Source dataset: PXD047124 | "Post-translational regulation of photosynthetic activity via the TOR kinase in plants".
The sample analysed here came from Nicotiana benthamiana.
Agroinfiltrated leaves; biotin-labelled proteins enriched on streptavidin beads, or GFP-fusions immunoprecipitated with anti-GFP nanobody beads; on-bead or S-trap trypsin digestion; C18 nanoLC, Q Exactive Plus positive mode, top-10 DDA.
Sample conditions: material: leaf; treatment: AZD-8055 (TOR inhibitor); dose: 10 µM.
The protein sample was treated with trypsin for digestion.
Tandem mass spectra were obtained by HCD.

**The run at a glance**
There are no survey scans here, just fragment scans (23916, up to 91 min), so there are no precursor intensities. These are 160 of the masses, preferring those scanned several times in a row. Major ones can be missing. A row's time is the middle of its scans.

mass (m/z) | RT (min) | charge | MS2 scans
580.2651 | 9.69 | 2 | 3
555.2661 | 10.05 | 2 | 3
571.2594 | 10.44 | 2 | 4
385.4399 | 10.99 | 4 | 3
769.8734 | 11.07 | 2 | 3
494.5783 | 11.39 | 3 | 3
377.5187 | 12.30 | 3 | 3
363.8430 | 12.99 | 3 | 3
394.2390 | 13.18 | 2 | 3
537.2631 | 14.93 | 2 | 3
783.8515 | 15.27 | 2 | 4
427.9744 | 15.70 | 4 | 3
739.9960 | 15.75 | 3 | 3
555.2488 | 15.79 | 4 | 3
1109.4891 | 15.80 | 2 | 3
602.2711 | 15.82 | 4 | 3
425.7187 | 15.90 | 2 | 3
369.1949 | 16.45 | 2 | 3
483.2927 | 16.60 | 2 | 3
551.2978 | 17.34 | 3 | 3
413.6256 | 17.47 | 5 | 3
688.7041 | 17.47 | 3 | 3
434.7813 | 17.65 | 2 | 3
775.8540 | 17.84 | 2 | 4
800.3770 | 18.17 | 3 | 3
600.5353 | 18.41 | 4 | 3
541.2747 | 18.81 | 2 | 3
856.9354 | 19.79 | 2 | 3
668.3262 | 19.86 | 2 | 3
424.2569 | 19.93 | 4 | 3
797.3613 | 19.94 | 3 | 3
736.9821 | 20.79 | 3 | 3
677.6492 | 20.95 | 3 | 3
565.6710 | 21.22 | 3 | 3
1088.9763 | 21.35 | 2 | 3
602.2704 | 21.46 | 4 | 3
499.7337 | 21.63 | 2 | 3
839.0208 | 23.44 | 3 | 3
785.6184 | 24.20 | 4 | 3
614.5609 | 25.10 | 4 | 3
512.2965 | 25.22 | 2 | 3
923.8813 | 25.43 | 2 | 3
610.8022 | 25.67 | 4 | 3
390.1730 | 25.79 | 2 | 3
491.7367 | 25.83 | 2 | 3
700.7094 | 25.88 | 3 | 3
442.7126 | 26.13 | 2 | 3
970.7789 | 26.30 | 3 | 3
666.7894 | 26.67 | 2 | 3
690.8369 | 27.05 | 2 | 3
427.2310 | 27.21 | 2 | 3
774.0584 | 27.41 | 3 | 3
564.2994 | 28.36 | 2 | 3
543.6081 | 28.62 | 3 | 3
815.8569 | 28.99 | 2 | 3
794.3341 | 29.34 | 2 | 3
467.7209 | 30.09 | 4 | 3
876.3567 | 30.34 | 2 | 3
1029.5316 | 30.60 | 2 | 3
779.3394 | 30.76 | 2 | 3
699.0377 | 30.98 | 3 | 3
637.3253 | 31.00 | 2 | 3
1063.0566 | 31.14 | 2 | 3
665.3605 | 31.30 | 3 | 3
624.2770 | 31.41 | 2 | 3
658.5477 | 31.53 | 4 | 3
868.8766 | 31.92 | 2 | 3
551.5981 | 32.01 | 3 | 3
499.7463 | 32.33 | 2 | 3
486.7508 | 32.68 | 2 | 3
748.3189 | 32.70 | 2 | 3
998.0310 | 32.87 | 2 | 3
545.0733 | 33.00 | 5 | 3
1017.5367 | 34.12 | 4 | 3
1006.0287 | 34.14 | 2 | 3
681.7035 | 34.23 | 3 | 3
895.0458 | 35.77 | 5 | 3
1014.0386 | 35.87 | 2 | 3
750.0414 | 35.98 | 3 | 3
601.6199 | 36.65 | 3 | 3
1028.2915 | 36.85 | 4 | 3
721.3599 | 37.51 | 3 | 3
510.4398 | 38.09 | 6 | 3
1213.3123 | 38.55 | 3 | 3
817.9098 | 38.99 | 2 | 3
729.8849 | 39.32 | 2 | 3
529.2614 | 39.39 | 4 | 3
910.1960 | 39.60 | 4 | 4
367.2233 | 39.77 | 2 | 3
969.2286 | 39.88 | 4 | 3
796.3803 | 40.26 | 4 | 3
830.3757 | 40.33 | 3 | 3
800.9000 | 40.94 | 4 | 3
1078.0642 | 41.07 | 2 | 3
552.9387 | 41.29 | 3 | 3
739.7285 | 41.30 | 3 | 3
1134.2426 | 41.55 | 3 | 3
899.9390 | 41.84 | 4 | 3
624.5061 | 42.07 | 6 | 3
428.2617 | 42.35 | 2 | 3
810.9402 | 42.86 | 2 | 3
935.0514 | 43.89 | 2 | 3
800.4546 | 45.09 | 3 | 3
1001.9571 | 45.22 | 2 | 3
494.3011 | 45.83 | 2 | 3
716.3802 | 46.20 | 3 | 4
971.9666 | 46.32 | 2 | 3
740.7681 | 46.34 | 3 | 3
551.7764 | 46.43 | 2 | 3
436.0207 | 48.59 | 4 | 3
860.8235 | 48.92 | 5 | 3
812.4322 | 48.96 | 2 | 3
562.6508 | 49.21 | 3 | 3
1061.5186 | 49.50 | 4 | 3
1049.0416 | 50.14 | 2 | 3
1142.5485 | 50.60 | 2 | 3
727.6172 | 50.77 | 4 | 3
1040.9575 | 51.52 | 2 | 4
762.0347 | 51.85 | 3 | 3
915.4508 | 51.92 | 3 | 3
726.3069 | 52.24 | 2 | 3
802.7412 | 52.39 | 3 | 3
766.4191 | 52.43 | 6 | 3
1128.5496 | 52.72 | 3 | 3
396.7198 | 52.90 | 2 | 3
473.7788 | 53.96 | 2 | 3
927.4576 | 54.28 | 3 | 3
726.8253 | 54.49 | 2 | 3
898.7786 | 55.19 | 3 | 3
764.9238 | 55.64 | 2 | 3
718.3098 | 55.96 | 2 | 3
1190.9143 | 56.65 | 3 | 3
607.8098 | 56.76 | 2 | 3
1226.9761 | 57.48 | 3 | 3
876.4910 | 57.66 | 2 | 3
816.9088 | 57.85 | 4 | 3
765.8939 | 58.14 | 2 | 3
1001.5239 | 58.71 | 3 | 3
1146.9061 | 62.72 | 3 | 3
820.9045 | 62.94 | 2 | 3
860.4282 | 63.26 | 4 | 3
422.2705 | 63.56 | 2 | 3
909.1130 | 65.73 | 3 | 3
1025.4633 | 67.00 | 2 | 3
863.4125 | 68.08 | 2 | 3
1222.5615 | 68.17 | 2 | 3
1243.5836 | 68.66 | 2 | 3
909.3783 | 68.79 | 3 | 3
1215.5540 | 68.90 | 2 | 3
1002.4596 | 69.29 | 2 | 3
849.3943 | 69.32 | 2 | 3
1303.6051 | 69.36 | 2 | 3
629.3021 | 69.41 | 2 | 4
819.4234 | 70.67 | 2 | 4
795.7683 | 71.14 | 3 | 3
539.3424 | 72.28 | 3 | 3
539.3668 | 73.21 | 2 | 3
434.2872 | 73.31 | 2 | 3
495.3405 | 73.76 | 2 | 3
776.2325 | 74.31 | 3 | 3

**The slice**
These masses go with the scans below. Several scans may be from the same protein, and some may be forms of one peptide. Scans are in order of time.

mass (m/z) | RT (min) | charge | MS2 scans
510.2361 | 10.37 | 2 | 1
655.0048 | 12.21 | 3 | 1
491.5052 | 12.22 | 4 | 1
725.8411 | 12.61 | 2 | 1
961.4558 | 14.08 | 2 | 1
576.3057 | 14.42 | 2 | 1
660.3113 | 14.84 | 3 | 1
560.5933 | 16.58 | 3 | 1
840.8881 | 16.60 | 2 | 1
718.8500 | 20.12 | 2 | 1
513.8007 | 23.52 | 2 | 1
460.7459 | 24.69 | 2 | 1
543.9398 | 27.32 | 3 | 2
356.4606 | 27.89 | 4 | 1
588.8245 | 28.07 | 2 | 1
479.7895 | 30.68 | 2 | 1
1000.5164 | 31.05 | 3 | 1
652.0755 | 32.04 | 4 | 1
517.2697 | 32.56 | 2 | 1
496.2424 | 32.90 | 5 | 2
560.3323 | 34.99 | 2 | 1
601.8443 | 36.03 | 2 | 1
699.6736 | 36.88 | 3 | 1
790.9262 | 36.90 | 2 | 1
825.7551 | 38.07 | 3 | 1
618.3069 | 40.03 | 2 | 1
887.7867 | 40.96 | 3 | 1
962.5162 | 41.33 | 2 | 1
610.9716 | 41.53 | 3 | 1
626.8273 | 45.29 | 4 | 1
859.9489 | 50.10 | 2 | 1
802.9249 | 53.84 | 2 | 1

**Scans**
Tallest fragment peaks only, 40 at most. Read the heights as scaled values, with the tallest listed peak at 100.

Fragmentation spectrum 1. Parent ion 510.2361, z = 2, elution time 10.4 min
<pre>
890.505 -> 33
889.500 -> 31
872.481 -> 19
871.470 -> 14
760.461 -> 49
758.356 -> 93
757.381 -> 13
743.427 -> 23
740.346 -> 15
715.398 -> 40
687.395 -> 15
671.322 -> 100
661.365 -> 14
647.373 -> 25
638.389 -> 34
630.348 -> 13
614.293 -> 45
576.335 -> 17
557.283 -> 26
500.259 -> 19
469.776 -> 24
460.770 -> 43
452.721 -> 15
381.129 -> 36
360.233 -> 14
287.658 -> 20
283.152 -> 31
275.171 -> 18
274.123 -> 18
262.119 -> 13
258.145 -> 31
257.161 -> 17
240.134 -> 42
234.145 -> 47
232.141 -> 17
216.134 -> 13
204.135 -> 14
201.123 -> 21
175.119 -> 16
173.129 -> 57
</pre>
Fragment matches: {"y1": 175.12, "y6": 500.26, "y7": 557.28, "y9": 671.32, "y10": 758.36, "b3": 262.12, "y10-H2O": 740.35}
Best hit: GGFSGGGGGGGPR
Chance of being right: 99%
Alternative assignments: nothing close
Source protein: Uncharacterized protein LOC107768853 (LOC107768853, A0AC58TC35, Nicotiana tabacum)

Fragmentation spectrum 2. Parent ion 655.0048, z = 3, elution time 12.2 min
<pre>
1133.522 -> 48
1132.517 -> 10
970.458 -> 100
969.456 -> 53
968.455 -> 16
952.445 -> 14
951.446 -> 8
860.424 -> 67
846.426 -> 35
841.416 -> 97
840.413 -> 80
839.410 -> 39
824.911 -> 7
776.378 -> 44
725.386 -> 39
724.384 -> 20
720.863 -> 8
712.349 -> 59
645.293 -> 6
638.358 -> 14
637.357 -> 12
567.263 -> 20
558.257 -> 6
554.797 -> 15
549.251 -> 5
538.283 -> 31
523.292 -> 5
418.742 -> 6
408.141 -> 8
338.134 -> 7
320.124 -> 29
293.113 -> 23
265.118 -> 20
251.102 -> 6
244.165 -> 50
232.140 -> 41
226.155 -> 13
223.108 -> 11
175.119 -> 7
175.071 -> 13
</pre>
Fragment matches: {"y2": 244.17, "b10++": 554.80, "b13++": 712.35, "b14++": 776.38, "b15++": 824.91, "b16++": 860.42, "y2-H2O": 226.16, "y5-NH3": 523.29, "y9-H2O": 952.45}
Best hit: GLVRPAERNDAEDQPAPK
Chance of being right: 90%
Alternative assignments: nothing close
Source protein: Uncharacterized protein LOC107768853 (LOC107768853, A0AC58TC35, Nicotiana tabacum)

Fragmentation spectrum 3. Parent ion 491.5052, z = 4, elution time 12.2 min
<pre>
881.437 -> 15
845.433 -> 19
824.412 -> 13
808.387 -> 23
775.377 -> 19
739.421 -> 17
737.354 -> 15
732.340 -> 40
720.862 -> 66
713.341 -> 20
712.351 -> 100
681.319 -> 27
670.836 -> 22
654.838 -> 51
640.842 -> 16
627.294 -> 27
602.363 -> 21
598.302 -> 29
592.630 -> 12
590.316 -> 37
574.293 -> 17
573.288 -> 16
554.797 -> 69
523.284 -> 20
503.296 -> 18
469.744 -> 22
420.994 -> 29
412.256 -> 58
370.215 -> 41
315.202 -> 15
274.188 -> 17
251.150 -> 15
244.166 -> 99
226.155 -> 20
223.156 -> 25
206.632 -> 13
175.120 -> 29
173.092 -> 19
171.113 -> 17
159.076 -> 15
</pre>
The same neutral mass as scan 2, in a different charge state and at about the same time. The peaks in common include scan 2's b10++, b13++ and y2.
Fragment matches: {"y2": 244.17, "y3": 315.20, "y4": 412.26, "y4++": 206.63, "y16+++": 598.30, "b2": 171.11, "b10++": 554.80, "b11++": 590.32, "b12++": 654.84, "b13++": 712.35, "y2-H2O": 226.16, "y5-NH3": 523.28}
Best hit: GLVRPAERNDAEDQPAPK
Chance of being right: 90%
Alternative assignments: nothing close
Source protein: Uncharacterized protein LOC107768853 (LOC107768853, A0AC58TC35, Nicotiana tabacum)

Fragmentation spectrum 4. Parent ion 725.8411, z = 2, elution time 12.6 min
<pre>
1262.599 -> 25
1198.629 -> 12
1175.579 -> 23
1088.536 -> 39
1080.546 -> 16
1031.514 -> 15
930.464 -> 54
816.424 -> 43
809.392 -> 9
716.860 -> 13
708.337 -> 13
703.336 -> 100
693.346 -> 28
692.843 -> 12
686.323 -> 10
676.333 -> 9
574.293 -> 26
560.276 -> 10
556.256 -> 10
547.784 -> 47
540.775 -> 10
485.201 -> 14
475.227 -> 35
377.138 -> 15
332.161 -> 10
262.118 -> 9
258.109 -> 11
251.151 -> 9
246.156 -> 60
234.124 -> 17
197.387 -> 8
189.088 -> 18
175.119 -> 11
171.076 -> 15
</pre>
Fragment matches: {"y1": 175.12, "y2": 246.16, "y4": 475.23, "y5": 574.29, "y6": 703.34, "y7": 816.42, "y8": 930.46, "y9": 1031.51, "y10": 1088.54, "y12": 1262.60, "b2": 189.09, "b2-H2O": 171.08, "b3-H2O": 258.11}
Best hit: TSSSGTNIEVNDAR
Chance of being right: 50%
Alternative assignments: TSSSGTNLEVNDAR [50%]
Leucine and isoleucine cannot be told apart here.
Source protein: 187-kDa microtubule-associated protein AIR9 isoform X1 (LOC104227465, A0A1U7WTJ5, Nicotiana sylvestris)

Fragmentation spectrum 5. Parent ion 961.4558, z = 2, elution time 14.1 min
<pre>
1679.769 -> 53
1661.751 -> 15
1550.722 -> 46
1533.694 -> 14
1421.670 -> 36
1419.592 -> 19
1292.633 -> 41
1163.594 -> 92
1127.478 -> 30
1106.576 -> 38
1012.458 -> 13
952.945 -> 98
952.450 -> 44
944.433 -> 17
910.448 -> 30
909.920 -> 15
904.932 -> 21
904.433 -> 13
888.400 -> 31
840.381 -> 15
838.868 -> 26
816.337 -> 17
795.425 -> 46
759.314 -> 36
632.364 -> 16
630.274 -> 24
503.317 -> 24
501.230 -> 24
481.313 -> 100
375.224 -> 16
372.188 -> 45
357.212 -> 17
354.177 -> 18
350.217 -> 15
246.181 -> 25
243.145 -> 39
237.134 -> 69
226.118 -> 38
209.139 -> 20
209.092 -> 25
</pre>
Fragment matches: {"y2": 246.18, "y3": 375.22, "y4": 503.32, "y5": 632.36, "y6": 795.43, "y7": 910.45, "y9": 1106.58, "y10": 1163.59, "y11": 1292.63, "y12": 1421.67, "y13": 1550.72, "y14": 1679.77, "y14++": 840.38, "y15++": 904.43, "b2": 243.15, "b3": 372.19, "b4": 501.23, "b5": 630.27, "b6": 759.31, "b7": 816.34, "b9": 1012.46, "b10": 1127.48, "b12": 1419.59, "b14++": 838.87, "b15++": 888.40, "y3-H2O": 357.21, "y13-NH3": 1533.69, "y14-H2O": 1661.75, "b2-NH3": 226.12, "b3-H2O": 354.18, "prec-H2O++": 952.45, "prec-NH3++": 952.95, "y15++ 13C": 904.93}
Best hit: NKEEEEGPVDYEKEVK
Chance of being right: 99%
Alternative assignments: nothing close
Source protein: Abscisic stress-ripening protein 2 (LOC104229871, A0A1U7WUB5, Nicotiana sylvestris)

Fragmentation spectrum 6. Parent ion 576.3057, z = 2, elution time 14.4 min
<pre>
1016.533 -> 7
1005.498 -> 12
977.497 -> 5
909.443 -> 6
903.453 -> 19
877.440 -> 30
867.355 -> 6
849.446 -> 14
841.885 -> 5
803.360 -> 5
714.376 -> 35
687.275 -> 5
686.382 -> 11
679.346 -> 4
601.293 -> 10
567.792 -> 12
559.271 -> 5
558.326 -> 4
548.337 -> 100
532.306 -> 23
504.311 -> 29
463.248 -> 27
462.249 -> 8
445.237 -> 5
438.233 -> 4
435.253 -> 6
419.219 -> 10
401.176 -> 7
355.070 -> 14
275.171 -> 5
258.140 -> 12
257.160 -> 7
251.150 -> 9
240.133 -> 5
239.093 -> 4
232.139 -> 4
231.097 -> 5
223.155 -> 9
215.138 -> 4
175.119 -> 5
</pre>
Fragment matches: {"y2": 275.17, "y3": 438.23, "b3": 401.18, "b5": 601.29, "b6": 714.38, "b7": 877.44, "b8": 1005.50, "y2-H2O": 257.16, "y8-H2O": 977.50, "a6": 686.38, "a7": 849.45, "prec-NH3++": 567.79}
Best hit: REDLSLYQK
Chance of being right: 99%
Alternative assignments: nothing close
Source protein: Uncharacterized protein LOC107768853 (LOC107768853, A0AC58TC35, Nicotiana tabacum)

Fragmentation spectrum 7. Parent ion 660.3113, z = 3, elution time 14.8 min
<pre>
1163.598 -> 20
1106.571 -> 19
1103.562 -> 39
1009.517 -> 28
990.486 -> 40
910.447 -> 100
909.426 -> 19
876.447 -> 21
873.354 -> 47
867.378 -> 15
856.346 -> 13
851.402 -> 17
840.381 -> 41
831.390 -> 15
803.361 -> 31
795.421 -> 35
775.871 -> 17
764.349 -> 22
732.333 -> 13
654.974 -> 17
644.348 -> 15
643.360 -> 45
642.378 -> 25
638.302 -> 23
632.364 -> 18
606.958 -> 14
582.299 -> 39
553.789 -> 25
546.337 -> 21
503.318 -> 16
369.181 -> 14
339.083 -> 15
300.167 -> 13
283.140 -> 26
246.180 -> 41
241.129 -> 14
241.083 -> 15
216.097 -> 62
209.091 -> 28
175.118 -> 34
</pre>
Fragment matches: {"y2": 246.18, "y4": 503.32, "y5": 632.36, "y6": 795.42, "y7": 910.45, "y8": 1009.52, "y9": 1106.57, "y9++": 553.79, "y10": 1163.60, "y10++": 582.30, "y13++": 775.87, "y14++": 840.38, "b2": 300.17, "b7": 873.35, "b14++": 867.38, "y11-NH3++": 638.30, "y14-H2O++": 831.39, "b2-NH3": 283.14, "b7-NH3": 856.35}
Best hit: [Carbamidomethyl]-NKEEEEGPVDYEKEVK
Chance of being right: 50%
Alternative assignments: NK[Carbamidomethyl]EEEEGPVDYEKEVK [25%]
The site of the modification is ambiguous.
Source protein: Abscisic stress-ripening protein 2 (LOC104229871, A0A1U7WUB5, Nicotiana sylvestris), if the peptide is right

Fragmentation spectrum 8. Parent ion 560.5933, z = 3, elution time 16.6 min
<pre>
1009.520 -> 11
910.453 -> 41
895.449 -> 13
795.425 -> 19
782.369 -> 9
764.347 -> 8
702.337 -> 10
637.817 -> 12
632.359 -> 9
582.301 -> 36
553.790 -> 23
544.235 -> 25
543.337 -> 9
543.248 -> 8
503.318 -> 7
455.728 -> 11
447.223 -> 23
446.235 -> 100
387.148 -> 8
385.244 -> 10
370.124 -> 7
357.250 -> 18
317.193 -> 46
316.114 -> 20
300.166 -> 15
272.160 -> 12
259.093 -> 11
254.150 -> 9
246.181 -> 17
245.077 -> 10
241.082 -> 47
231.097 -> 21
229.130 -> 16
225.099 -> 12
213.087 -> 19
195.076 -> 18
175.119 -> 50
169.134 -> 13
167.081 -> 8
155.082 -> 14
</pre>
Against scan 5, the neutral mass is about 242.14 Da lighter. Shared peaks include scan 5's y2, y4, y5, y6 and y7. Shifted by that mass: scan 5's b4 to 259.09 (b2 here).
Fragment matches: {"y2": 246.18, "y4": 503.32, "y5": 632.36, "y6": 795.43, "y7": 910.45, "y7++": 455.73, "y8": 1009.52, "y9++": 553.79, "y10++": 582.30, "b2": 259.09, "y11-H2O++": 637.82, "y12-H2O++": 702.34, "b2-H2O": 241.08, "b3-H2O": 370.12, "a2": 231.10, "internal GPV": 254.15, "internal EEG": 316.11}
Best hit: EEEEGPVDYEKEVK
Chance of being right: 99%
Alternative assignments: nothing close
Source protein: Abscisic stress-ripening protein 2 (LOC104229871, A0A1U7WUB5, Nicotiana sylvestris)

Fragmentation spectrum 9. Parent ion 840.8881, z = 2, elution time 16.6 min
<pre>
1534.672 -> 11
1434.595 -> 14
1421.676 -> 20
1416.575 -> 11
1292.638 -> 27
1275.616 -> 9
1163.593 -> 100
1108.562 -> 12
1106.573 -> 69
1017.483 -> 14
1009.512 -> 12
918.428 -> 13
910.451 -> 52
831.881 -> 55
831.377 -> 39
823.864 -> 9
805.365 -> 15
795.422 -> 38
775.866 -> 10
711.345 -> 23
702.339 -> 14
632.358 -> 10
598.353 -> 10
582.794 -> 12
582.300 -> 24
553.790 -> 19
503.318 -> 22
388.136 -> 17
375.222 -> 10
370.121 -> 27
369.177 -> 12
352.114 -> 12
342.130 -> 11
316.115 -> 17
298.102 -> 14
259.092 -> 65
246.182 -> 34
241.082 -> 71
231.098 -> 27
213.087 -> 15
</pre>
Fragment matches: {"y2": 246.18, "y3": 375.22, "y4": 503.32, "y5": 632.36, "y6": 795.42, "y7": 910.45, "y8": 1009.51, "y9": 1106.57, "y9++": 553.79, "y10": 1163.59, "y10++": 582.30, "y11": 1292.64, "y12": 1421.68, "y12++": 711.35, "y13++": 775.87, "b2": 259.09, "b3": 388.14, "b12": 1434.60, "y11-NH3": 1275.62, "y12-H2O++": 702.34, "b2-H2O": 241.08, "b3-H2O": 370.12, "b12-H2O": 1416.58, "a2": 231.10, "prec-H2O++": 831.38, "prec-NH3++": 831.88, "internal EEG-H2O": 298.10, "internal EEG": 316.12, "internal GPVD": 369.18}
Best hit: EEEEGPVDYEKEVK isolated at M+1
Chance of being right: 99%
Alternative assignments: nothing close
Source protein: Abscisic stress-ripening protein 2 (LOC104229871, A0A1U7WUB5, Nicotiana sylvestris)

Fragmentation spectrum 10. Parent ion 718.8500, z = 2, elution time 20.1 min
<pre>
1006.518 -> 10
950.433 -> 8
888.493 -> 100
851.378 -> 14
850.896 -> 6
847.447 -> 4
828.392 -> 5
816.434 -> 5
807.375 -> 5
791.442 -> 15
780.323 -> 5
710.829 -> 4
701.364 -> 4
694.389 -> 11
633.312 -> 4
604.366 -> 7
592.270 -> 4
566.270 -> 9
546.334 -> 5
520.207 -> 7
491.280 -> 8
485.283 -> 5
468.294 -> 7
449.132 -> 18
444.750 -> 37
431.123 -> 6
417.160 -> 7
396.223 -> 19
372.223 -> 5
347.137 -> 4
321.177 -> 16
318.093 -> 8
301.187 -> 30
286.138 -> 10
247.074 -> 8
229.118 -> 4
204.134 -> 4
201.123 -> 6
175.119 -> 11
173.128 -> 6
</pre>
Fragment matches: {"y1": 175.12, "y4": 468.29, "y6": 694.39, "y7": 791.44, "y7++": 396.22, "y8": 888.49, "y8++": 444.75, "b2": 247.07, "b4": 449.13, "y9-H2O++": 485.28, "b4-H2O": 431.12, "internal DSD": 318.09, "internal DSDV": 417.16}
Best hit: MDSDVPPPEPVPR isolated at M+1
Chance of being right: 99%
Alternative assignments: nothing close
Source protein: a variant or close relative of Uncharacterized protein LOC107768853 (LOC107768853, A0AC58TC35, Nicotiana tabacum)

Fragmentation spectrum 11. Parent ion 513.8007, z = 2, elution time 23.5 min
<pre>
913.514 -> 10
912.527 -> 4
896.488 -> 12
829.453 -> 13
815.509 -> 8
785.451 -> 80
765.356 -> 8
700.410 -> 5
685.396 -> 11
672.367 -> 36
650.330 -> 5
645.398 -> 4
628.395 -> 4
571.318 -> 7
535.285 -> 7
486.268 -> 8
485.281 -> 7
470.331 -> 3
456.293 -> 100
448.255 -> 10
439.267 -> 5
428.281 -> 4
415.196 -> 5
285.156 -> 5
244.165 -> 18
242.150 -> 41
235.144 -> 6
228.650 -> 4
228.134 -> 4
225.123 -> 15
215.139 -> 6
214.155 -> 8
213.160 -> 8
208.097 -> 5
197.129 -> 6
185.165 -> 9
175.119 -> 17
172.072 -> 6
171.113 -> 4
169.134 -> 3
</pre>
Fragment matches: {"y1": 175.12, "y4": 456.29, "y4++": 228.65, "y6": 672.37, "y7": 785.45, "y8": 913.51, "b2": 242.15, "y4-NH3": 439.27, "y8-NH3": 896.49, "y8-H2O++": 448.26, "b2-NH3": 225.12, "a2": 214.16, "internal IT-H2O": 197.13, "internal IT": 215.14}
Best hit: IQITDPIAR
Chance of being right: 99%
Alternative assignments: nothing close
Source protein: DNA-directed RNA polymerases II and IV subunit 5A-like (LOC104225432, A0A1U7WLI4, Nicotiana sylvestris)

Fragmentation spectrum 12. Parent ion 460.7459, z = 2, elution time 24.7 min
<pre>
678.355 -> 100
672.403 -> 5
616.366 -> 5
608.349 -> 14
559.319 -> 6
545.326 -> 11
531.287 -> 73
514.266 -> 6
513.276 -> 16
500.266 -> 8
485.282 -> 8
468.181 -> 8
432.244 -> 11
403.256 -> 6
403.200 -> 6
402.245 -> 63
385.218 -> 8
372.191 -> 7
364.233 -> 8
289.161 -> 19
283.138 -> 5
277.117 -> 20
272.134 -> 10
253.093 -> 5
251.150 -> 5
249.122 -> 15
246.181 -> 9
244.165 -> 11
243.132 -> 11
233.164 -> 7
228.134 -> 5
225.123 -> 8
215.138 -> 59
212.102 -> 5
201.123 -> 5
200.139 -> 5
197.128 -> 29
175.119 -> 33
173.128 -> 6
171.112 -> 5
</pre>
Fragment matches: {"y1": 175.12, "y2": 289.16, "y3": 402.25, "y4": 531.29, "y5": 678.36, "b2": 243.13, "y2-NH3": 272.13, "y3-NH3": 385.22, "y4-H2O": 513.28, "b2-H2O": 225.12, "b3-H2O": 372.19, "a2": 215.14, "internal LN-CO": 200.14, "internal LN": 228.13, "internal FE-CO": 249.12, "internal FE": 277.12}
Best hit: ELFELNR
Chance of being right: 90%
Alternative assignments: nothing close
Source protein: Uncharacterized protein LOC107768853 (LOC107768853, A0AC58TC35, Nicotiana tabacum)
Probably co-isolated: LIHISQAALGEVK [z=3] - y2 246.18, b3 364.23, y4 432.24, y5 545.33, y6 616.37

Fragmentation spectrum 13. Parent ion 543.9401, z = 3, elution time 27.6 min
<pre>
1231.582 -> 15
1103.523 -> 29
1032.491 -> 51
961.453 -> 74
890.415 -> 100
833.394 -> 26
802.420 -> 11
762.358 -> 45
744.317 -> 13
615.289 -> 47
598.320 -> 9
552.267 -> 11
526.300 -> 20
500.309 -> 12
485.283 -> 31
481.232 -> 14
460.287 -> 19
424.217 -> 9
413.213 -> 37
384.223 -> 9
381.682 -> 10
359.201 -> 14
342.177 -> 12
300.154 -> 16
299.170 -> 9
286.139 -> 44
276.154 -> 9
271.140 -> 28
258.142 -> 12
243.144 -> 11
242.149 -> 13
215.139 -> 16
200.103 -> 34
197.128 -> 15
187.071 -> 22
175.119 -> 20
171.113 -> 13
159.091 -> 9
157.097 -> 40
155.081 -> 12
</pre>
Fragment matches: {"y2": 276.15, "y3": 413.21, "y5": 615.29, "y6": 762.36, "y6++": 381.68, "y7": 833.39, "y8": 890.42, "y9": 961.45, "y9++": 481.23, "y10": 1032.49, "y11": 1103.52, "y11++": 552.27, "y13": 1231.58, "b2": 157.10, "b3": 286.14, "b7": 598.32, "a3": 258.14, "internal LG": 171.11, "internal GE": 187.07, "internal GAA": 200.10, "internal LGA": 242.15, "internal GAAA": 271.14, "internal GEL": 300.15}
Best hit: VGELGAAAAGAFAMHEK
Chance of being right: 99%
Alternative assignments: nothing close
Source protein: Abscisic stress-ripening protein 2 (LOC104229871, A0A1U7WUB5, Nicotiana sylvestris)

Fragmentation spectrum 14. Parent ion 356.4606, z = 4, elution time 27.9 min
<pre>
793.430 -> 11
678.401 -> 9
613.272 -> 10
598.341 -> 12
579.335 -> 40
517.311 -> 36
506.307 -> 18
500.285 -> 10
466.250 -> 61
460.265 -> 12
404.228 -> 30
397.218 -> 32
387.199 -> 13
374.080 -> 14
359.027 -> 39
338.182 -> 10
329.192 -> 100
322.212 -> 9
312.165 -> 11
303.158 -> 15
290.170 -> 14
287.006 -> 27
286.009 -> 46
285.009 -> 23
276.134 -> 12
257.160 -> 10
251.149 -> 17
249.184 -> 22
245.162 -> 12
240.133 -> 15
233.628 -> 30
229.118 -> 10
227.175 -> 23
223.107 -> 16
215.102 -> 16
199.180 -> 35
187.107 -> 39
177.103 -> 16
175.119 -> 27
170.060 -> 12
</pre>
Fragment matches: {"y1": 175.12, "y3": 329.19, "y4": 466.25, "y4++": 233.63, "y5": 579.34, "y5++": 290.17, "y6": 678.40, "y7": 793.43, "y7++": 397.22, "b2": 257.16, "b3": 404.23, "b4": 517.31, "y3-NH3": 312.17, "b2-NH3": 240.13, "b3-NH3": 387.20, "b4-NH3": 500.29, "internal DV-CO": 187.11, "internal II-CO": 199.18, "internal DV": 215.10, "internal II": 227.18, "internal ID": 229.12, "internal LH": 251.15, "internal QF": 276.13}
Best hit: KQFIIDVLHPGR
Chance of being right: 99%
Alternative assignments: nothing close
Source protein: 40S ribosomal protein S24 (LOC104237075, A0A1U7XRC3, Nicotiana sylvestris)

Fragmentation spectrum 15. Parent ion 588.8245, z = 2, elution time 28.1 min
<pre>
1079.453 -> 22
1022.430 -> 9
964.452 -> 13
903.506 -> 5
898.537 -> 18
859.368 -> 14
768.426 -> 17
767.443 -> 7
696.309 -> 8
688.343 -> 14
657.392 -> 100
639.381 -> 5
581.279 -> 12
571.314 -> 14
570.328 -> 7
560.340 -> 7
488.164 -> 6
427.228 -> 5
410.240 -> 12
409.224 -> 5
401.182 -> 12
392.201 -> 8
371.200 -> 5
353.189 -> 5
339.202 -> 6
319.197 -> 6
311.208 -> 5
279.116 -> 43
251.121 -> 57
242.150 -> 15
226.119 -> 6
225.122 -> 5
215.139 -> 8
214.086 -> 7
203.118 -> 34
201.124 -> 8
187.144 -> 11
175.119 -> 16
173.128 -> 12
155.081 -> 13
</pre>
Fragment matches: {"y3": 319.20, "y6": 560.34, "y7": 657.39, "y9": 898.54, "b2": 279.12, "b3": 392.20, "y7-H2O": 639.38, "y8-H2O": 767.44, "y8-NH3": 768.43, "a2": 251.12, "internal PG": 155.08, "internal QP": 226.12, "internal LQ": 242.15, "internal LQP": 339.20, "internal PGALA": 410.24}
Best hit: FMLQPGALATK
Chance of being right: 99%
Alternative assignments: nothing close
Source protein: Splicing factor U2af large subunit (LOC104240831, A0A1U7XSX2, Nicotiana sylvestris)

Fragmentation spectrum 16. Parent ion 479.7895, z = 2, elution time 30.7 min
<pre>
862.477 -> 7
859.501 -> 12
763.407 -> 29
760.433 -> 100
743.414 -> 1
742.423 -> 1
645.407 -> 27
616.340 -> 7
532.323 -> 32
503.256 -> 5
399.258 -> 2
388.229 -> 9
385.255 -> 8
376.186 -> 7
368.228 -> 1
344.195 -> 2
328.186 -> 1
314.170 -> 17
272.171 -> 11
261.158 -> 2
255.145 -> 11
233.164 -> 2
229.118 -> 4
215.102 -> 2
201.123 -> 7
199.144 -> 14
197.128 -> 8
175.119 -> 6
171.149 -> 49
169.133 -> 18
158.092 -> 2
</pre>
Fragment matches: {"y1": 175.12, "y2": 272.17, "y3": 385.26, "y4": 532.32, "y5": 645.41, "y6": 760.43, "y7": 859.50, "b2": 199.14, "b3": 314.17, "y1-NH3": 158.09, "y2-NH3": 255.15, "y3-NH3": 368.23, "y6-H2O": 742.42, "a2": 171.15, "internal DI-CO": 201.12, "internal VD": 215.10, "internal DI": 229.12, "internal IF-CO": 233.16, "internal IF": 261.16, "internal VDI": 328.19, "internal DIF": 376.19}
Best hit: VVDIFIPR
Chance of being right: 99%
Alternative assignments: nothing close
Source protein: Serine/arginine-rich splicing factor SC35-like (LOC104228745, A0A1U7WHZ4, Nicotiana sylvestris)

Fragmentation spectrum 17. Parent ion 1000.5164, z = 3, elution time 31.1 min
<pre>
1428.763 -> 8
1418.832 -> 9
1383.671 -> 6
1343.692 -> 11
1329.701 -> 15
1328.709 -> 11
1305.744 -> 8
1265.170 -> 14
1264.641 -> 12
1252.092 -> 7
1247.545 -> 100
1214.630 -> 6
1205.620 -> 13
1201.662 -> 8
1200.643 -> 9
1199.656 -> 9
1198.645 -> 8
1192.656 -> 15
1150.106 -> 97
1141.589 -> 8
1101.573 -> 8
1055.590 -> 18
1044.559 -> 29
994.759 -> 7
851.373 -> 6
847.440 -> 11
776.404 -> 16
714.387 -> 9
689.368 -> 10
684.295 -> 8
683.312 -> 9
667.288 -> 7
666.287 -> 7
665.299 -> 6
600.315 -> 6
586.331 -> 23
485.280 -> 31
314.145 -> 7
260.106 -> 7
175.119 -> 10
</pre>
Fragment matches: {"y1": 175.12, "y9": 1055.59, "y10": 1192.66, "y11": 1305.74, "y12": 1418.83, "y18++": 1044.56, "y19++": 1101.57, "y20++": 1150.11, "y22++": 1264.64, "y24++": 1343.69, "b3": 314.15, "y20-NH3++": 1141.59, "y21-NH3++": 1205.62, "b7-H2O": 683.31, "b7-NH3": 684.30}
Best hit: ANQGTTQPNPEQESVLLHAQQQIALQR
Chance of being right: 90%
Alternative assignments: nothing close
Source protein: Splicing factor U2af large subunit (LOC104240831, A0A1U7XSX2, Nicotiana sylvestris)

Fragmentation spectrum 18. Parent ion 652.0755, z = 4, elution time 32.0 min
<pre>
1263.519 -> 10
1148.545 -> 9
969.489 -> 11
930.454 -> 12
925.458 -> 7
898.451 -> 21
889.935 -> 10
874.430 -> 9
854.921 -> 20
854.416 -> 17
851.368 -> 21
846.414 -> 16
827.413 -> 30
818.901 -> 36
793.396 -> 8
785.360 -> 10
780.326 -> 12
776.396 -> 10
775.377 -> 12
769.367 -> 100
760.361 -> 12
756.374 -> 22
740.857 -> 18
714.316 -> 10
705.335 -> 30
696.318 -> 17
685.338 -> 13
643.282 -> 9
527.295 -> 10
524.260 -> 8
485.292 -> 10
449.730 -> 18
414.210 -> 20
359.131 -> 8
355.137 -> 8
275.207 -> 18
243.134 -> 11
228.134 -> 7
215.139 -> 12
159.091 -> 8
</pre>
Fragment matches: {"y2": 275.21, "y4": 527.30, "y6": 793.40, "y7": 930.45, "y9": 1148.55, "y12++": 705.34, "y13++": 740.86, "y14++": 769.37, "y15++": 818.90, "y16++": 854.42, "y17++": 889.94, "y18++": 925.46, "b2": 243.13, "b6": 685.34, "b7": 756.37, "b8": 827.41, "b9": 898.45, "b10": 969.49, "y6-H2O": 775.38, "y14-H2O++": 760.36, "a2": 215.14, "internal AVG": 228.13, "y16++ 13C": 854.92}
Best hit: IEEEIAAAAAVGAGGFAFHEHHDKK
Chance of being right: 99%
Alternative assignments: nothing close
Source protein: Abscisic stress-ripening protein 2 (LOC104229871, A0A1U7WUB5, Nicotiana sylvestris)

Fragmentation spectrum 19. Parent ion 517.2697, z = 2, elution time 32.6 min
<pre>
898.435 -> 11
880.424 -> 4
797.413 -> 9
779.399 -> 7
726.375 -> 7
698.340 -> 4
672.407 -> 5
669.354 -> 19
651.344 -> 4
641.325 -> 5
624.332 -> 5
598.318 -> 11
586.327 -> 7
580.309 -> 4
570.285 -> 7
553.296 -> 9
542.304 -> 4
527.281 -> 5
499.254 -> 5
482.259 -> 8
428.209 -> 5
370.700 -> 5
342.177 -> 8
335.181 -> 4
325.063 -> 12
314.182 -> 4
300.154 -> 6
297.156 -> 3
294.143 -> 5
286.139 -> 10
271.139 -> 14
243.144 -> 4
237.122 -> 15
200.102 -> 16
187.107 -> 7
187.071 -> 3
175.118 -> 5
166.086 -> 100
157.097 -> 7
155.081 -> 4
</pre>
Compared with scan 13, this peptide measures about 596.27 Da lighter. Shared peaks include scan 13's b2, b3 and b7. Moved by the same mass: that scan's y6 to 166.09 (y1 here), y7 to 237.12 (y2 here), y8 to 294.14 (y3 here).
Fragment matches: {"y1": 166.09, "y2": 237.12, "y3": 294.14, "b2": 157.10, "b3": 286.14, "b6": 527.28, "b7": 598.32, "b8": 669.35, "b10": 797.41, "b7-H2O": 580.31, "b8-H2O": 651.34, "b10-H2O": 779.40, "internal GE": 187.07, "internal GAA": 200.10, "internal GAAA": 271.14, "internal GEL": 300.15}
Best hit: VGELGAAAAGAF
Chance of being right: 99%
Alternative assignments: nothing close
Source protein: Abscisic stress-ripening protein 2 (LOC104229871, A0A1U7WUB5, Nicotiana sylvestris)

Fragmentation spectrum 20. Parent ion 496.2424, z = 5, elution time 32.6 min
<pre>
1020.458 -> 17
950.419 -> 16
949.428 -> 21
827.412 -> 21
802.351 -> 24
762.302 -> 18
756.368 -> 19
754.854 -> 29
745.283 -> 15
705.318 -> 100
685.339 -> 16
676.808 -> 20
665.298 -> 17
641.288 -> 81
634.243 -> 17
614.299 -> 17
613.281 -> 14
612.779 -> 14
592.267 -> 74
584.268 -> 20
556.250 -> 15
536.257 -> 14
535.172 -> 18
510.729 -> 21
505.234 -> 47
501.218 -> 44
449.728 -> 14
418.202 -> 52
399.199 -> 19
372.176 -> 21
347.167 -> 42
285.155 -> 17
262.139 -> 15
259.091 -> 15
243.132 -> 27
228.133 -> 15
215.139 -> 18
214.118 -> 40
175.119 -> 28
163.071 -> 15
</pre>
Against scan 18, the neutral mass is about 128.10 Da lighter. The peaks in common include that scan's b2, b6, b7 and b8. Moved by the same mass, divided by the ion's charge: that scan's y4 to 399.20 (y3 here), y6 to 665.30 (y5 here), y7 to 802.35 (y6 here), y9 to 1020.46 (y8 here), y12++ to 641.29 (y11++ here).
Fragment matches: {"y2": 262.14, "y3": 399.20, "y4": 536.26, "y5": 665.30, "y6": 802.35, "y7": 949.43, "y8": 1020.46, "y8++": 510.73, "y9++": 584.27, "y10++": 612.78, "y11++": 641.29, "y12++": 676.81, "y13++": 705.32, "y14++": 754.85, "b2": 243.13, "b3": 372.18, "b4": 501.22, "b5": 614.30, "b6": 685.34, "b7": 756.37, "b8": 827.41, "a2": 215.14, "internal AAA": 214.12, "internal AVG": 228.13, "internal EE": 259.09, "internal AAAA": 285.16, "y10++ 13C": 613.28}
Best hit: IEEEIAAAAAVGAGGFAFHEHHDK
Chance of being right: 99%
Alternative assignments: nothing close
Source protein: Abscisic stress-ripening protein 2 (LOC104229871, A0A1U7WUB5, Nicotiana sylvestris)

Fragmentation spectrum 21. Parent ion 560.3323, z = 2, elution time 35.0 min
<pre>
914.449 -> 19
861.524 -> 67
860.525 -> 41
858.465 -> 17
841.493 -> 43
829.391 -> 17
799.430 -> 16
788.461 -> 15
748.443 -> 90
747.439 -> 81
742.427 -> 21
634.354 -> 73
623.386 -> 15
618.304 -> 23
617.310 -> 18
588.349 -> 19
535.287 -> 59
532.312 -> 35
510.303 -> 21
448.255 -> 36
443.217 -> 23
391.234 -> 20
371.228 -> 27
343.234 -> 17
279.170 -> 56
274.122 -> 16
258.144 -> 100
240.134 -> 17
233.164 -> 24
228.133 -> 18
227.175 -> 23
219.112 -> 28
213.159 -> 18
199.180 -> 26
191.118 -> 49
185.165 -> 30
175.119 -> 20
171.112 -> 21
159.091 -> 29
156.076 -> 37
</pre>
Fragment matches: {"y2": 279.17, "y5": 532.31, "y7": 788.46, "b2": 219.11, "b5": 588.35, "b7": 742.43, "b8": 841.49, "a2": 191.12}
Best hit: AFLKQPGVFL
Chance of being right: 99%
Alternative assignments: nothing close
Source protein: 40S ribosomal protein S11 (LOC104216457, A0A1U7VEL4, Nicotiana sylvestris)

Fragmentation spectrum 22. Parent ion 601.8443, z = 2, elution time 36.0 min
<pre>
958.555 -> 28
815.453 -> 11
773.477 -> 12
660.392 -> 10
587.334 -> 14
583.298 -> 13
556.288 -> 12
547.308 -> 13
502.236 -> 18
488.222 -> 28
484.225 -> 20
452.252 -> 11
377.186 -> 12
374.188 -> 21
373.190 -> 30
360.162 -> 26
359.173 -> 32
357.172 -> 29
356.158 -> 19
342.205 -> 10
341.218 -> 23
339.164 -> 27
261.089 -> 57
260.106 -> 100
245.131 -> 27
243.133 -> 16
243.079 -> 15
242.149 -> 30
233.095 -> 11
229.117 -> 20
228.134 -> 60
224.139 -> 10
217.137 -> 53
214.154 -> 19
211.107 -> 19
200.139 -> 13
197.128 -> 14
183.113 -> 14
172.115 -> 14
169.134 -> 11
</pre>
Fragment matches: {"y5": 547.31, "y6": 660.39, "y7": 773.48, "y9": 958.56, "b2": 245.13, "a2": 217.14}
Best hit: MLGQLLGTLEK
Chance of being right: 90%
Alternative assignments: nothing close
Source protein: Uncharacterized protein LOC107768853 (LOC107768853, A0AC58TC35, Nicotiana tabacum)

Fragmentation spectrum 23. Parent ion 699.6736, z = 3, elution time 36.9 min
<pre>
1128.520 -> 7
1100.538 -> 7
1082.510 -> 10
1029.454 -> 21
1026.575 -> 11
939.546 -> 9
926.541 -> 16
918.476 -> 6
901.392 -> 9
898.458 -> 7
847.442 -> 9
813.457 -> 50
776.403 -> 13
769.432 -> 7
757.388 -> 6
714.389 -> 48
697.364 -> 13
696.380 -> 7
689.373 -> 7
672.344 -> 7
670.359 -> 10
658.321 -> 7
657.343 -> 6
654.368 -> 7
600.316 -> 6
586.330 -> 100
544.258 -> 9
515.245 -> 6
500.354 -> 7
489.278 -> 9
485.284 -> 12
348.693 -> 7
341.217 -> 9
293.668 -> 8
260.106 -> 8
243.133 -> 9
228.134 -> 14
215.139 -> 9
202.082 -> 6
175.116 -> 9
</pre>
Fragment matches: {"y8": 901.39, "y10": 1029.45, "y11": 1128.52, "b2": 243.13, "b9": 898.46, "a2": 215.14}
Best hit: IEEEIAAAAAVGAGGFAFHEH
Chance of being right: 80%
Alternative assignments: nothing close
Source protein: Abscisic stress-ripening protein 2 (LOC104229871, A0A1U7WUB5, Nicotiana sylvestris), if the peptide is right

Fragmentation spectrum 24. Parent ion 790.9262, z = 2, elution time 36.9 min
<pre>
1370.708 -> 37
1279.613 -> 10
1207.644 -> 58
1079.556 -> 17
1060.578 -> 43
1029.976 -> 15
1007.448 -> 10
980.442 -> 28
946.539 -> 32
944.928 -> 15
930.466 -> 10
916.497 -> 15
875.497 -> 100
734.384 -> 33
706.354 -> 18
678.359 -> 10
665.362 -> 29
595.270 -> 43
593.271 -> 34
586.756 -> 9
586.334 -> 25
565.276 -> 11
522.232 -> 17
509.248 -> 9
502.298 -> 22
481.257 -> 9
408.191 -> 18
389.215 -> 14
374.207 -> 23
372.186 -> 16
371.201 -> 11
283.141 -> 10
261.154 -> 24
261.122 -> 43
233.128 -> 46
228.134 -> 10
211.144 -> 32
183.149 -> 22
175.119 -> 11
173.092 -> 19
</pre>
Fragment matches: {"y2": 261.15, "y3": 389.22, "y4": 502.30, "y5": 665.36, "y7": 875.50, "y8": 946.54, "y9": 1060.58, "y10": 1207.64, "y11": 1370.71, "y12++": 734.38, "b2": 211.14, "b3": 374.21, "b6": 706.35, "b8": 916.50, "b9": 1079.56, "y3-H2O": 371.20, "y3-NH3": 372.19, "a2": 183.15, "a6": 678.36, "internal PY-CO": 233.13, "internal PY": 261.12, "internal NAP": 283.14, "internal PYF": 408.19, "internal PYFN": 522.23, "internal PYFNA": 593.27}
Best hit: IPYFNAPIYLQNK
Chance of being right: 99%
Alternative assignments: nothing close
Source protein: H/ACA ribonucleoprotein complex subunit (LOC104246230, A0A1U7Y847, Nicotiana sylvestris)

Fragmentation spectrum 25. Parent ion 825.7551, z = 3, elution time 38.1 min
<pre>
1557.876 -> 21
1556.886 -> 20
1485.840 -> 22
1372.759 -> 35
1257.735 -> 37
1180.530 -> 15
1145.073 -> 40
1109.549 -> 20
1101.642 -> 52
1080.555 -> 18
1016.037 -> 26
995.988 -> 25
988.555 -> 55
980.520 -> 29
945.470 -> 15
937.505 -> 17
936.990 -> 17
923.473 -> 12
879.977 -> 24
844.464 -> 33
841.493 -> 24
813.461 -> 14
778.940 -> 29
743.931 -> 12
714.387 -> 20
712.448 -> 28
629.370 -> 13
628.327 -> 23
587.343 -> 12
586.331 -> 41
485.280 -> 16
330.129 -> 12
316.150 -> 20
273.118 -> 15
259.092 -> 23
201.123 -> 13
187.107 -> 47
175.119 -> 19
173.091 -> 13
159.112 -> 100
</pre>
Fragment matches: {"y1": 175.12, "y7": 712.45, "y8": 841.49, "y9": 988.56, "y10": 1101.64, "y12": 1257.74, "y12++": 629.37, "y13": 1372.76, "y14": 1485.84, "y15": 1556.89, "y15++": 778.94, "y16++": 844.46, "y17++": 879.98, "y18++": 936.99, "y19++": 980.52, "y20++": 1016.04, "y21++": 1080.56, "y22++": 1145.07, "b2": 187.11, "b3": 316.15, "a2": 159.11, "internal EE": 259.09, "internal ASN": 273.12, "internal EEA": 330.13}
Best hit: SVEEASNAMALDGVIFEGGPVKVR
Chance of being right: 99%
Alternative assignments: nothing close
Source protein: Splicing factor U2af large subunit (LOC104240831, A0A1U7XSX2, Nicotiana sylvestris)

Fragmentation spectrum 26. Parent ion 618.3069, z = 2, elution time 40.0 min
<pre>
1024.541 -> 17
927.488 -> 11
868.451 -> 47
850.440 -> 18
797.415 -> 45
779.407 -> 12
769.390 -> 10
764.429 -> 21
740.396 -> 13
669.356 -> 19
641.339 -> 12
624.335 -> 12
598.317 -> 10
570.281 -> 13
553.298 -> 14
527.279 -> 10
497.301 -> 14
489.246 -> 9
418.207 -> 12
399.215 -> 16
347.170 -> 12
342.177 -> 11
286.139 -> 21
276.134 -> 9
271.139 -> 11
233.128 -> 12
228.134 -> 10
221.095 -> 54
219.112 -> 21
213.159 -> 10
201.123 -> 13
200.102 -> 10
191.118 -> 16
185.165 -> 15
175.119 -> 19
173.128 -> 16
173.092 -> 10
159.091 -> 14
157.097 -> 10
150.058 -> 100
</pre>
Relative to scan 19, the neutral mass is about 202.07 Da heavier. The peaks in common include scan 19's b2, b3, b6, b7, b8 and b10.
Fragment matches: {"y1": 150.06, "y2": 221.10, "b2": 157.10, "b3": 286.14, "b6": 527.28, "b7": 598.32, "b8": 669.36, "b9": 740.40, "b10": 797.42, "b11": 868.45, "b10-H2O": 779.41, "b11-H2O": 850.44, "internal AF-CO": 191.12, "internal GAA": 200.10, "internal AF": 219.11, "internal GAAA": 271.14, "internal GAF": 276.13, "internal AGAF": 347.17}
Best hit: VGELGAAAAGAFAM
Chance of being right: 99%
Alternative assignments: nothing close
Source protein: Abscisic stress-ripening protein 2 (LOC104229871, A0A1U7WUB5, Nicotiana sylvestris)

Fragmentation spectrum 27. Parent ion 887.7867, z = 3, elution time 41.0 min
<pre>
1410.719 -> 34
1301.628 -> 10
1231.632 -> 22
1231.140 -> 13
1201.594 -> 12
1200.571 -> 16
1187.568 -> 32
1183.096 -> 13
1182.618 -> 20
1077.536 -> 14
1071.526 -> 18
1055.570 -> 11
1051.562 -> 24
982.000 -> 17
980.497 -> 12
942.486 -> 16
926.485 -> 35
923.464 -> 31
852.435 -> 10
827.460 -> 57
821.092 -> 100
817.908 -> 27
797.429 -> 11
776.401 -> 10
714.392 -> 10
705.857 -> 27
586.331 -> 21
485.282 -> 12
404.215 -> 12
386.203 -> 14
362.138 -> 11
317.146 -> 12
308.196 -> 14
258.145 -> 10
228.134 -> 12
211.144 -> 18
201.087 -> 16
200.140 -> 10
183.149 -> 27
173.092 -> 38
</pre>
Fragment matches: {"y3": 404.22, "y7": 827.46, "y8": 942.49, "y9": 1071.53, "y10": 1200.57, "y12": 1410.72, "y12++": 705.86, "y18++": 1077.54, "y20++": 1182.62, "y21++": 1231.14, "y21+++": 821.09, "b2": 201.09, "y2-NH3": 258.15, "y3-H2O": 386.20, "a2": 173.09, "internal PPI": 308.20, "y21++ 13C": 1231.63}
Best hit: AEPPIFYSFAKPLEEDPNLVEQK
Chance of being right: 90%
Alternative assignments: nothing close
Source protein: Uncharacterized protein LOC107768853 (LOC107768853, A0AC58TC35, Nicotiana tabacum)

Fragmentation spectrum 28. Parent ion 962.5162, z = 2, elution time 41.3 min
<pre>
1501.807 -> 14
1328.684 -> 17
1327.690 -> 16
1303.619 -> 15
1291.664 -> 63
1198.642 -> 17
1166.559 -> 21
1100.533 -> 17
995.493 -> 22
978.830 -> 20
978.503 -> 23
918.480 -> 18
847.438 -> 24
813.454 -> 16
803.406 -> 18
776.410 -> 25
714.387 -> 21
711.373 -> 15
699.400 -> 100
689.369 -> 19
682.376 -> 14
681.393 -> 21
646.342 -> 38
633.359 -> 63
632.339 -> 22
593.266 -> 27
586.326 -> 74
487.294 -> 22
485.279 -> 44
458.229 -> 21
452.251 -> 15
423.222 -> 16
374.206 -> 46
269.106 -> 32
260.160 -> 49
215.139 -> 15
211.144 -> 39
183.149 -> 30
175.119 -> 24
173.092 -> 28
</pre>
Fragment matches: {"y2": 260.16, "y3": 423.22, "y5": 633.36, "b2": 215.14, "b4": 458.23, "b6": 699.40, "b11": 1291.66, "b11++": 646.34, "b13": 1501.81, "b6-H2O": 681.39, "b6-NH3": 682.38, "internal IP-CO": 183.15, "internal IP": 211.14, "internal IPY": 374.21, "internal PIYL": 487.29, "internal PYFNA": 593.27}
Best hit: LTNEKIPYFNAPIYLQ
Chance of being right: 90%
Alternative assignments: nothing close
Source protein: H/ACA ribonucleoprotein complex subunit (LOC104246230, A0A1U7Y847, Nicotiana sylvestris)

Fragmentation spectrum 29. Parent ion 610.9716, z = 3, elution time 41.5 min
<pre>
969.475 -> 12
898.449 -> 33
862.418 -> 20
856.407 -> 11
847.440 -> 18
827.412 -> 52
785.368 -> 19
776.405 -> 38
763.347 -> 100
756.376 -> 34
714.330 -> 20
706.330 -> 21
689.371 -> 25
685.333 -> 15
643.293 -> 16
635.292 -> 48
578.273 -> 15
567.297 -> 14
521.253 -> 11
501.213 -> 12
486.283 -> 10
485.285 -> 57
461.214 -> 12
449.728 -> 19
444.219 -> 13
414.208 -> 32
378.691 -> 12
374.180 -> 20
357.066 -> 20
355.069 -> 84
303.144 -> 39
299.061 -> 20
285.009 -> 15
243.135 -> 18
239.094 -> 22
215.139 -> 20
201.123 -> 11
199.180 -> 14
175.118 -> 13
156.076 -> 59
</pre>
Relative to scan 20, this peptide measures about 646.28 Da lighter. The peaks in common include scan 20's b2, b4, b6, b7 and b8. Moved by the same mass: that scan's y7 to 303.14 (y2 here), y8 to 374.18 (y3 here).
Fragment matches: {"y1": 156.08, "y2": 303.14, "y3": 374.18, "y4": 521.25, "y5": 578.27, "y6": 635.29, "y7": 706.33, "y8": 763.35, "y9": 862.42, "b2": 243.14, "b4": 501.21, "b6": 685.33, "b7": 756.38, "b8": 827.41, "b9": 898.45, "b10": 969.48, "a2": 215.14}
Best hit: IEEEIAAAAAVGAGGFAFH
Chance of being right: 99%
Alternative assignments: nothing close
Source protein: Abscisic stress-ripening protein 2 (LOC104229871, A0A1U7WUB5, Nicotiana sylvestris)

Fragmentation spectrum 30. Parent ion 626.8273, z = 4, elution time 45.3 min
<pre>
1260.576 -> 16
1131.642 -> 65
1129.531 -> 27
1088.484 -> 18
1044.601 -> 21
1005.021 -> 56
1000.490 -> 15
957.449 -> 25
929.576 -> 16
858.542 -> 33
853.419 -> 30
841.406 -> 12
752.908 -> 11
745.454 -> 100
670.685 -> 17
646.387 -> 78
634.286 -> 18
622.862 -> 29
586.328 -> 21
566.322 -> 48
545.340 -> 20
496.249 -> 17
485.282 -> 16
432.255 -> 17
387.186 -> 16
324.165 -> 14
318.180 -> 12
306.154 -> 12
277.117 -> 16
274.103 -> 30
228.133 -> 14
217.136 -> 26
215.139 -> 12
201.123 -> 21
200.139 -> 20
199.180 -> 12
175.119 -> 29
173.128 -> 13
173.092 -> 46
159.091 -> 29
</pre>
Fragment matches: {"y1": 175.12, "y3": 432.26, "y4": 545.34, "y5": 646.39, "y6": 745.45, "y7": 858.54, "y8": 929.58, "y9": 1044.60, "y10": 1131.64, "y10++": 566.32, "y11++": 622.86, "y13++": 752.91, "y17++": 1005.02, "b2": 173.09, "b5": 496.25, "b8": 853.42, "b9": 1000.49, "b10": 1129.53, "b11": 1260.58, "internal IS-CO": 173.13, "internal IS": 201.12, "internal TL": 215.14, "internal SDA": 274.10, "internal FE": 277.12, "internal SVH-H2O": 306.15, "internal SVH": 324.17, "internal ISDA": 387.19, "internal PPYFE": 634.29}
Best hit: TASVHPPYFEMISDAIVTLKER
Chance of being right: 99%
Alternative assignments: nothing close
Source protein: Histone H1-like (LOC104247469, A0A1U7YSJ5, Nicotiana sylvestris)

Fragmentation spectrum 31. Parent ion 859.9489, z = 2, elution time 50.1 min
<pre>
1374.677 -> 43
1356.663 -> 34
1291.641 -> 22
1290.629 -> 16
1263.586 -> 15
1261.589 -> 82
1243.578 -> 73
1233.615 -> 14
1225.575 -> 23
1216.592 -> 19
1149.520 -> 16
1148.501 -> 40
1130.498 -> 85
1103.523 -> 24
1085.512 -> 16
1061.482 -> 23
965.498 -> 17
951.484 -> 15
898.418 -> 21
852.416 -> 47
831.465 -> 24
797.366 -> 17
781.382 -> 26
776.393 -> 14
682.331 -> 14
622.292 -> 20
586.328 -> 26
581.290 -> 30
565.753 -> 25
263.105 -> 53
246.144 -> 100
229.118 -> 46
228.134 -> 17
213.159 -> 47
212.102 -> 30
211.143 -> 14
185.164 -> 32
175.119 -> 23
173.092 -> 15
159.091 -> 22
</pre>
Fragment matches: {"y2": 246.14, "b6": 581.29, "b7": 682.33, "b8": 797.37, "b9": 898.42, "b10": 1061.48, "b11": 1148.50, "b12": 1261.59, "b13": 1374.68, "y2-NH3": 229.12, "b11-H2O": 1130.50, "b12-H2O": 1243.58, "b13-H2O": 1356.66, "a3": 228.13, "internal LV-CO": 185.16, "internal LV": 213.16}
Best hit: TGPPDITDTYSLLVLN
Chance of being right: 99%
Alternative assignments: nothing close
Source protein: Serine/arginine-rich splicing factor SC35-like (LOC104228745, A0A1U7WHZ4, Nicotiana sylvestris)

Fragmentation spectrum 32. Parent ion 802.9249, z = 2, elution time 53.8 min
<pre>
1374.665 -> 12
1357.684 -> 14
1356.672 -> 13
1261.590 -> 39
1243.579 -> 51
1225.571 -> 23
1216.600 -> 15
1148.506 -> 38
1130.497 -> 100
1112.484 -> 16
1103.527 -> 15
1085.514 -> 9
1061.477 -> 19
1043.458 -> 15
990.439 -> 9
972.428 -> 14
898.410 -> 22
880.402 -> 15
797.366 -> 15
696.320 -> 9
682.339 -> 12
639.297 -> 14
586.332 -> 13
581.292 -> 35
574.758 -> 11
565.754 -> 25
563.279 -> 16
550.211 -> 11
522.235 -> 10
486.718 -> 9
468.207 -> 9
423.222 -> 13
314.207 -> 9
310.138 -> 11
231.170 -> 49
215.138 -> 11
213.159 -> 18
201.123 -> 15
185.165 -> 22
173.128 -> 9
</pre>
Compared with scan 31, this peptide measures about 114.05 Da lighter. Shared peaks include that scan's b6, b7, b8, b9, b10, b11, b12 and b13.
Fragment matches: {"y2": 231.17, "b5": 468.21, "b6": 581.29, "b7": 682.34, "b8": 797.37, "b9": 898.41, "b10": 1061.48, "b11": 1148.51, "b12": 1261.59, "b13": 1374.67, "y2-H2O": 213.16, "b6-H2O": 563.28, "b9-H2O": 880.40, "b10-H2O": 1043.46, "b11-H2O": 1130.50, "b12-H2O": 1243.58, "b13-H2O": 1356.67, "internal SL-CO": 173.13, "internal SL": 201.12, "internal IT": 215.14, "internal PPD": 310.14, "internal SLL": 314.21, "internal PPDI": 423.22, "internal PPDITD": 639.30, "b13-H2O 13C": 1357.68}
Best hit: TGPPDITDTYSLLVL
Chance of being right: 99%
Alternative assignments: nothing close
Source protein: Serine/arginine-rich splicing factor SC35-like (LOC104228745, A0A1U7WHZ4, Nicotiana sylvestris)

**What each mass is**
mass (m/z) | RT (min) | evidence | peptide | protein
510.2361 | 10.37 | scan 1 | GGFSGGGGGGGPR | Uncharacterized protein LOC107768853 (A0AC58TC35)
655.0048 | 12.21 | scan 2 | GLVRPAERNDAEDQPAPK | Uncharacterized protein LOC107768853 (A0AC58TC35)
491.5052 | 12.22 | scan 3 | GLVRPAERNDAEDQPAPK | Uncharacterized protein LOC107768853 (A0AC58TC35)
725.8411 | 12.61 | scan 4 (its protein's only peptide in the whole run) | TSSSGTNIEVNDAR (I or L uncertain) | 187-kDa microtubule-associated protein AIR9 isoform X1 (A0A1U7WTJ5) (rests on one peptide)
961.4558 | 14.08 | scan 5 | NKEEEEGPVDYEKEVK | Abscisic stress-ripening protein 2 (A0A1U7WUB5)
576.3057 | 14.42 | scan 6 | REDLSLYQK | Uncharacterized protein LOC107768853 (A0AC58TC35)
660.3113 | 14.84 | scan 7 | [Carbamidomethyl]-NKEEEEGPVDYEKEVK (only a guess) | Abscisic stress-ripening protein 2 (A0A1U7WUB5), if the peptide is right
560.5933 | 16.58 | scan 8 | EEEEGPVDYEKEVK | Abscisic stress-ripening protein 2 (A0A1U7WUB5)
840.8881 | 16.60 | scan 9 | EEEEGPVDYEKEVK isolated at M+1 | Abscisic stress-ripening protein 2 (A0A1U7WUB5)
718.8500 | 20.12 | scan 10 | MDSDVPPPEPVPR isolated at M+1 | a variant or close relative of Uncharacterized protein LOC107768853 (A0AC58TC35)
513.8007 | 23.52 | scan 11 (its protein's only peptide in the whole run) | IQITDPIAR | DNA-directed RNA polymerases II and IV subunit 5A-like (A0A1U7WLI4) (rests on one peptide)
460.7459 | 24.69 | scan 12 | ELFELNR | Uncharacterized protein LOC107768853 (A0AC58TC35)
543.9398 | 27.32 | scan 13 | VGELGAAAAGAFAMHEK | Abscisic stress-ripening protein 2 (A0A1U7WUB5)
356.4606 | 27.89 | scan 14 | KQFIIDVLHPGR | 40S ribosomal protein S24 (A0A1U7XRC3)
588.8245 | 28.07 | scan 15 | FMLQPGALATK | Splicing factor U2af large subunit (A0A1U7XSX2)
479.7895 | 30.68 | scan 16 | VVDIFIPR | Serine/arginine-rich splicing factor SC35-like (A0A1U7WHZ4)
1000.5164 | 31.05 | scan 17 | ANQGTTQPNPEQESVLLHAQQQIALQR | Splicing factor U2af large subunit (A0A1U7XSX2)
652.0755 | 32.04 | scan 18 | IEEEIAAAAAVGAGGFAFHEHHDKK | Abscisic stress-ripening protein 2 (A0A1U7WUB5)
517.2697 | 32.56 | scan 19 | VGELGAAAAGAF | Abscisic stress-ripening protein 2 (A0A1U7WUB5)
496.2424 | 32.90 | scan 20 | IEEEIAAAAAVGAGGFAFHEHHDK | Abscisic stress-ripening protein 2 (A0A1U7WUB5)
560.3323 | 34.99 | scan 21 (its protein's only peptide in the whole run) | AFLKQPGVFL | 40S ribosomal protein S11 (A0A1U7VEL4) (rests on one peptide)
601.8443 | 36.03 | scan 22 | MLGQLLGTLEK | Uncharacterized protein LOC107768853 (A0AC58TC35)
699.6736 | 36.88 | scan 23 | IEEEIAAAAAVGAGGFAFHEH (uncertain) | Abscisic stress-ripening protein 2 (A0A1U7WUB5), if the peptide is right
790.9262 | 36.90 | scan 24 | IPYFNAPIYLQNK | H/ACA ribonucleoprotein complex subunit (A0A1U7Y847)
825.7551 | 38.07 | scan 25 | SVEEASNAMALDGVIFEGGPVKVR | Splicing factor U2af large subunit (A0A1U7XSX2)
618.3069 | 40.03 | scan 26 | VGELGAAAAGAFAM | Abscisic stress-ripening protein 2 (A0A1U7WUB5)
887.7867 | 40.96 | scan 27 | AEPPIFYSFAKPLEEDPNLVEQK | Uncharacterized protein LOC107768853 (A0AC58TC35)
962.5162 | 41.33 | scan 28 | LTNEKIPYFNAPIYLQ | H/ACA ribonucleoprotein complex subunit (A0A1U7Y847)
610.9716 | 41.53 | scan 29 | IEEEIAAAAAVGAGGFAFH | Abscisic stress-ripening protein 2 (A0A1U7WUB5)
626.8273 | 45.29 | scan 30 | TASVHPPYFEMISDAIVTLKER | Histone H1-like (A0A1U7YSJ5)
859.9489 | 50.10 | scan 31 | TGPPDITDTYSLLVLN | Serine/arginine-rich splicing factor SC35-like (A0A1U7WHZ4)
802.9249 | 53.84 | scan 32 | TGPPDITDTYSLLVL | Serine/arginine-rich splicing factor SC35-like (A0A1U7WHZ4)

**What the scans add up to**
- Scans 1, 2, 3, 6, 10, 12, 22 and 27: 7 peptides of Uncharacterized protein LOC107768853 (LOC107768853, A0AC58TC35, Nicotiana tabacum) or of its close relatives.
- Scans 5, 8, 9, 13, 18, 19, 20, 26 and 29: 8 peptides of Abscisic stress-ripening protein 2 (LOC104229871, A0A1U7WUB5, Nicotiana sylvestris). These scans cover residues 14-29, 37-53 and 68-92 of its 110 residues. Scans 7 and 23 may belong here too.
- Scans 15, 17 and 25: 3 peptides of Splicing factor U2af large subunit (LOC104240831, A0A1U7XSX2, Nicotiana sylvestris). These scans cover residues 275-298 and 415-452 of its 553 residues.
- Scans 16, 31 and 32: 3 peptides of Serine/arginine-rich splicing factor SC35-like (LOC104228745, A0A1U7WHZ4, Nicotiana sylvestris). These scans cover residues 7-22 and 42-49 of its 253 residues.
- Scans 24 and 28: 2 peptides of H/ACA ribonucleoprotein complex subunit (LOC104246230, A0A1U7Y847, Nicotiana sylvestris). These scans cover residues 62-79 of its 188 residues.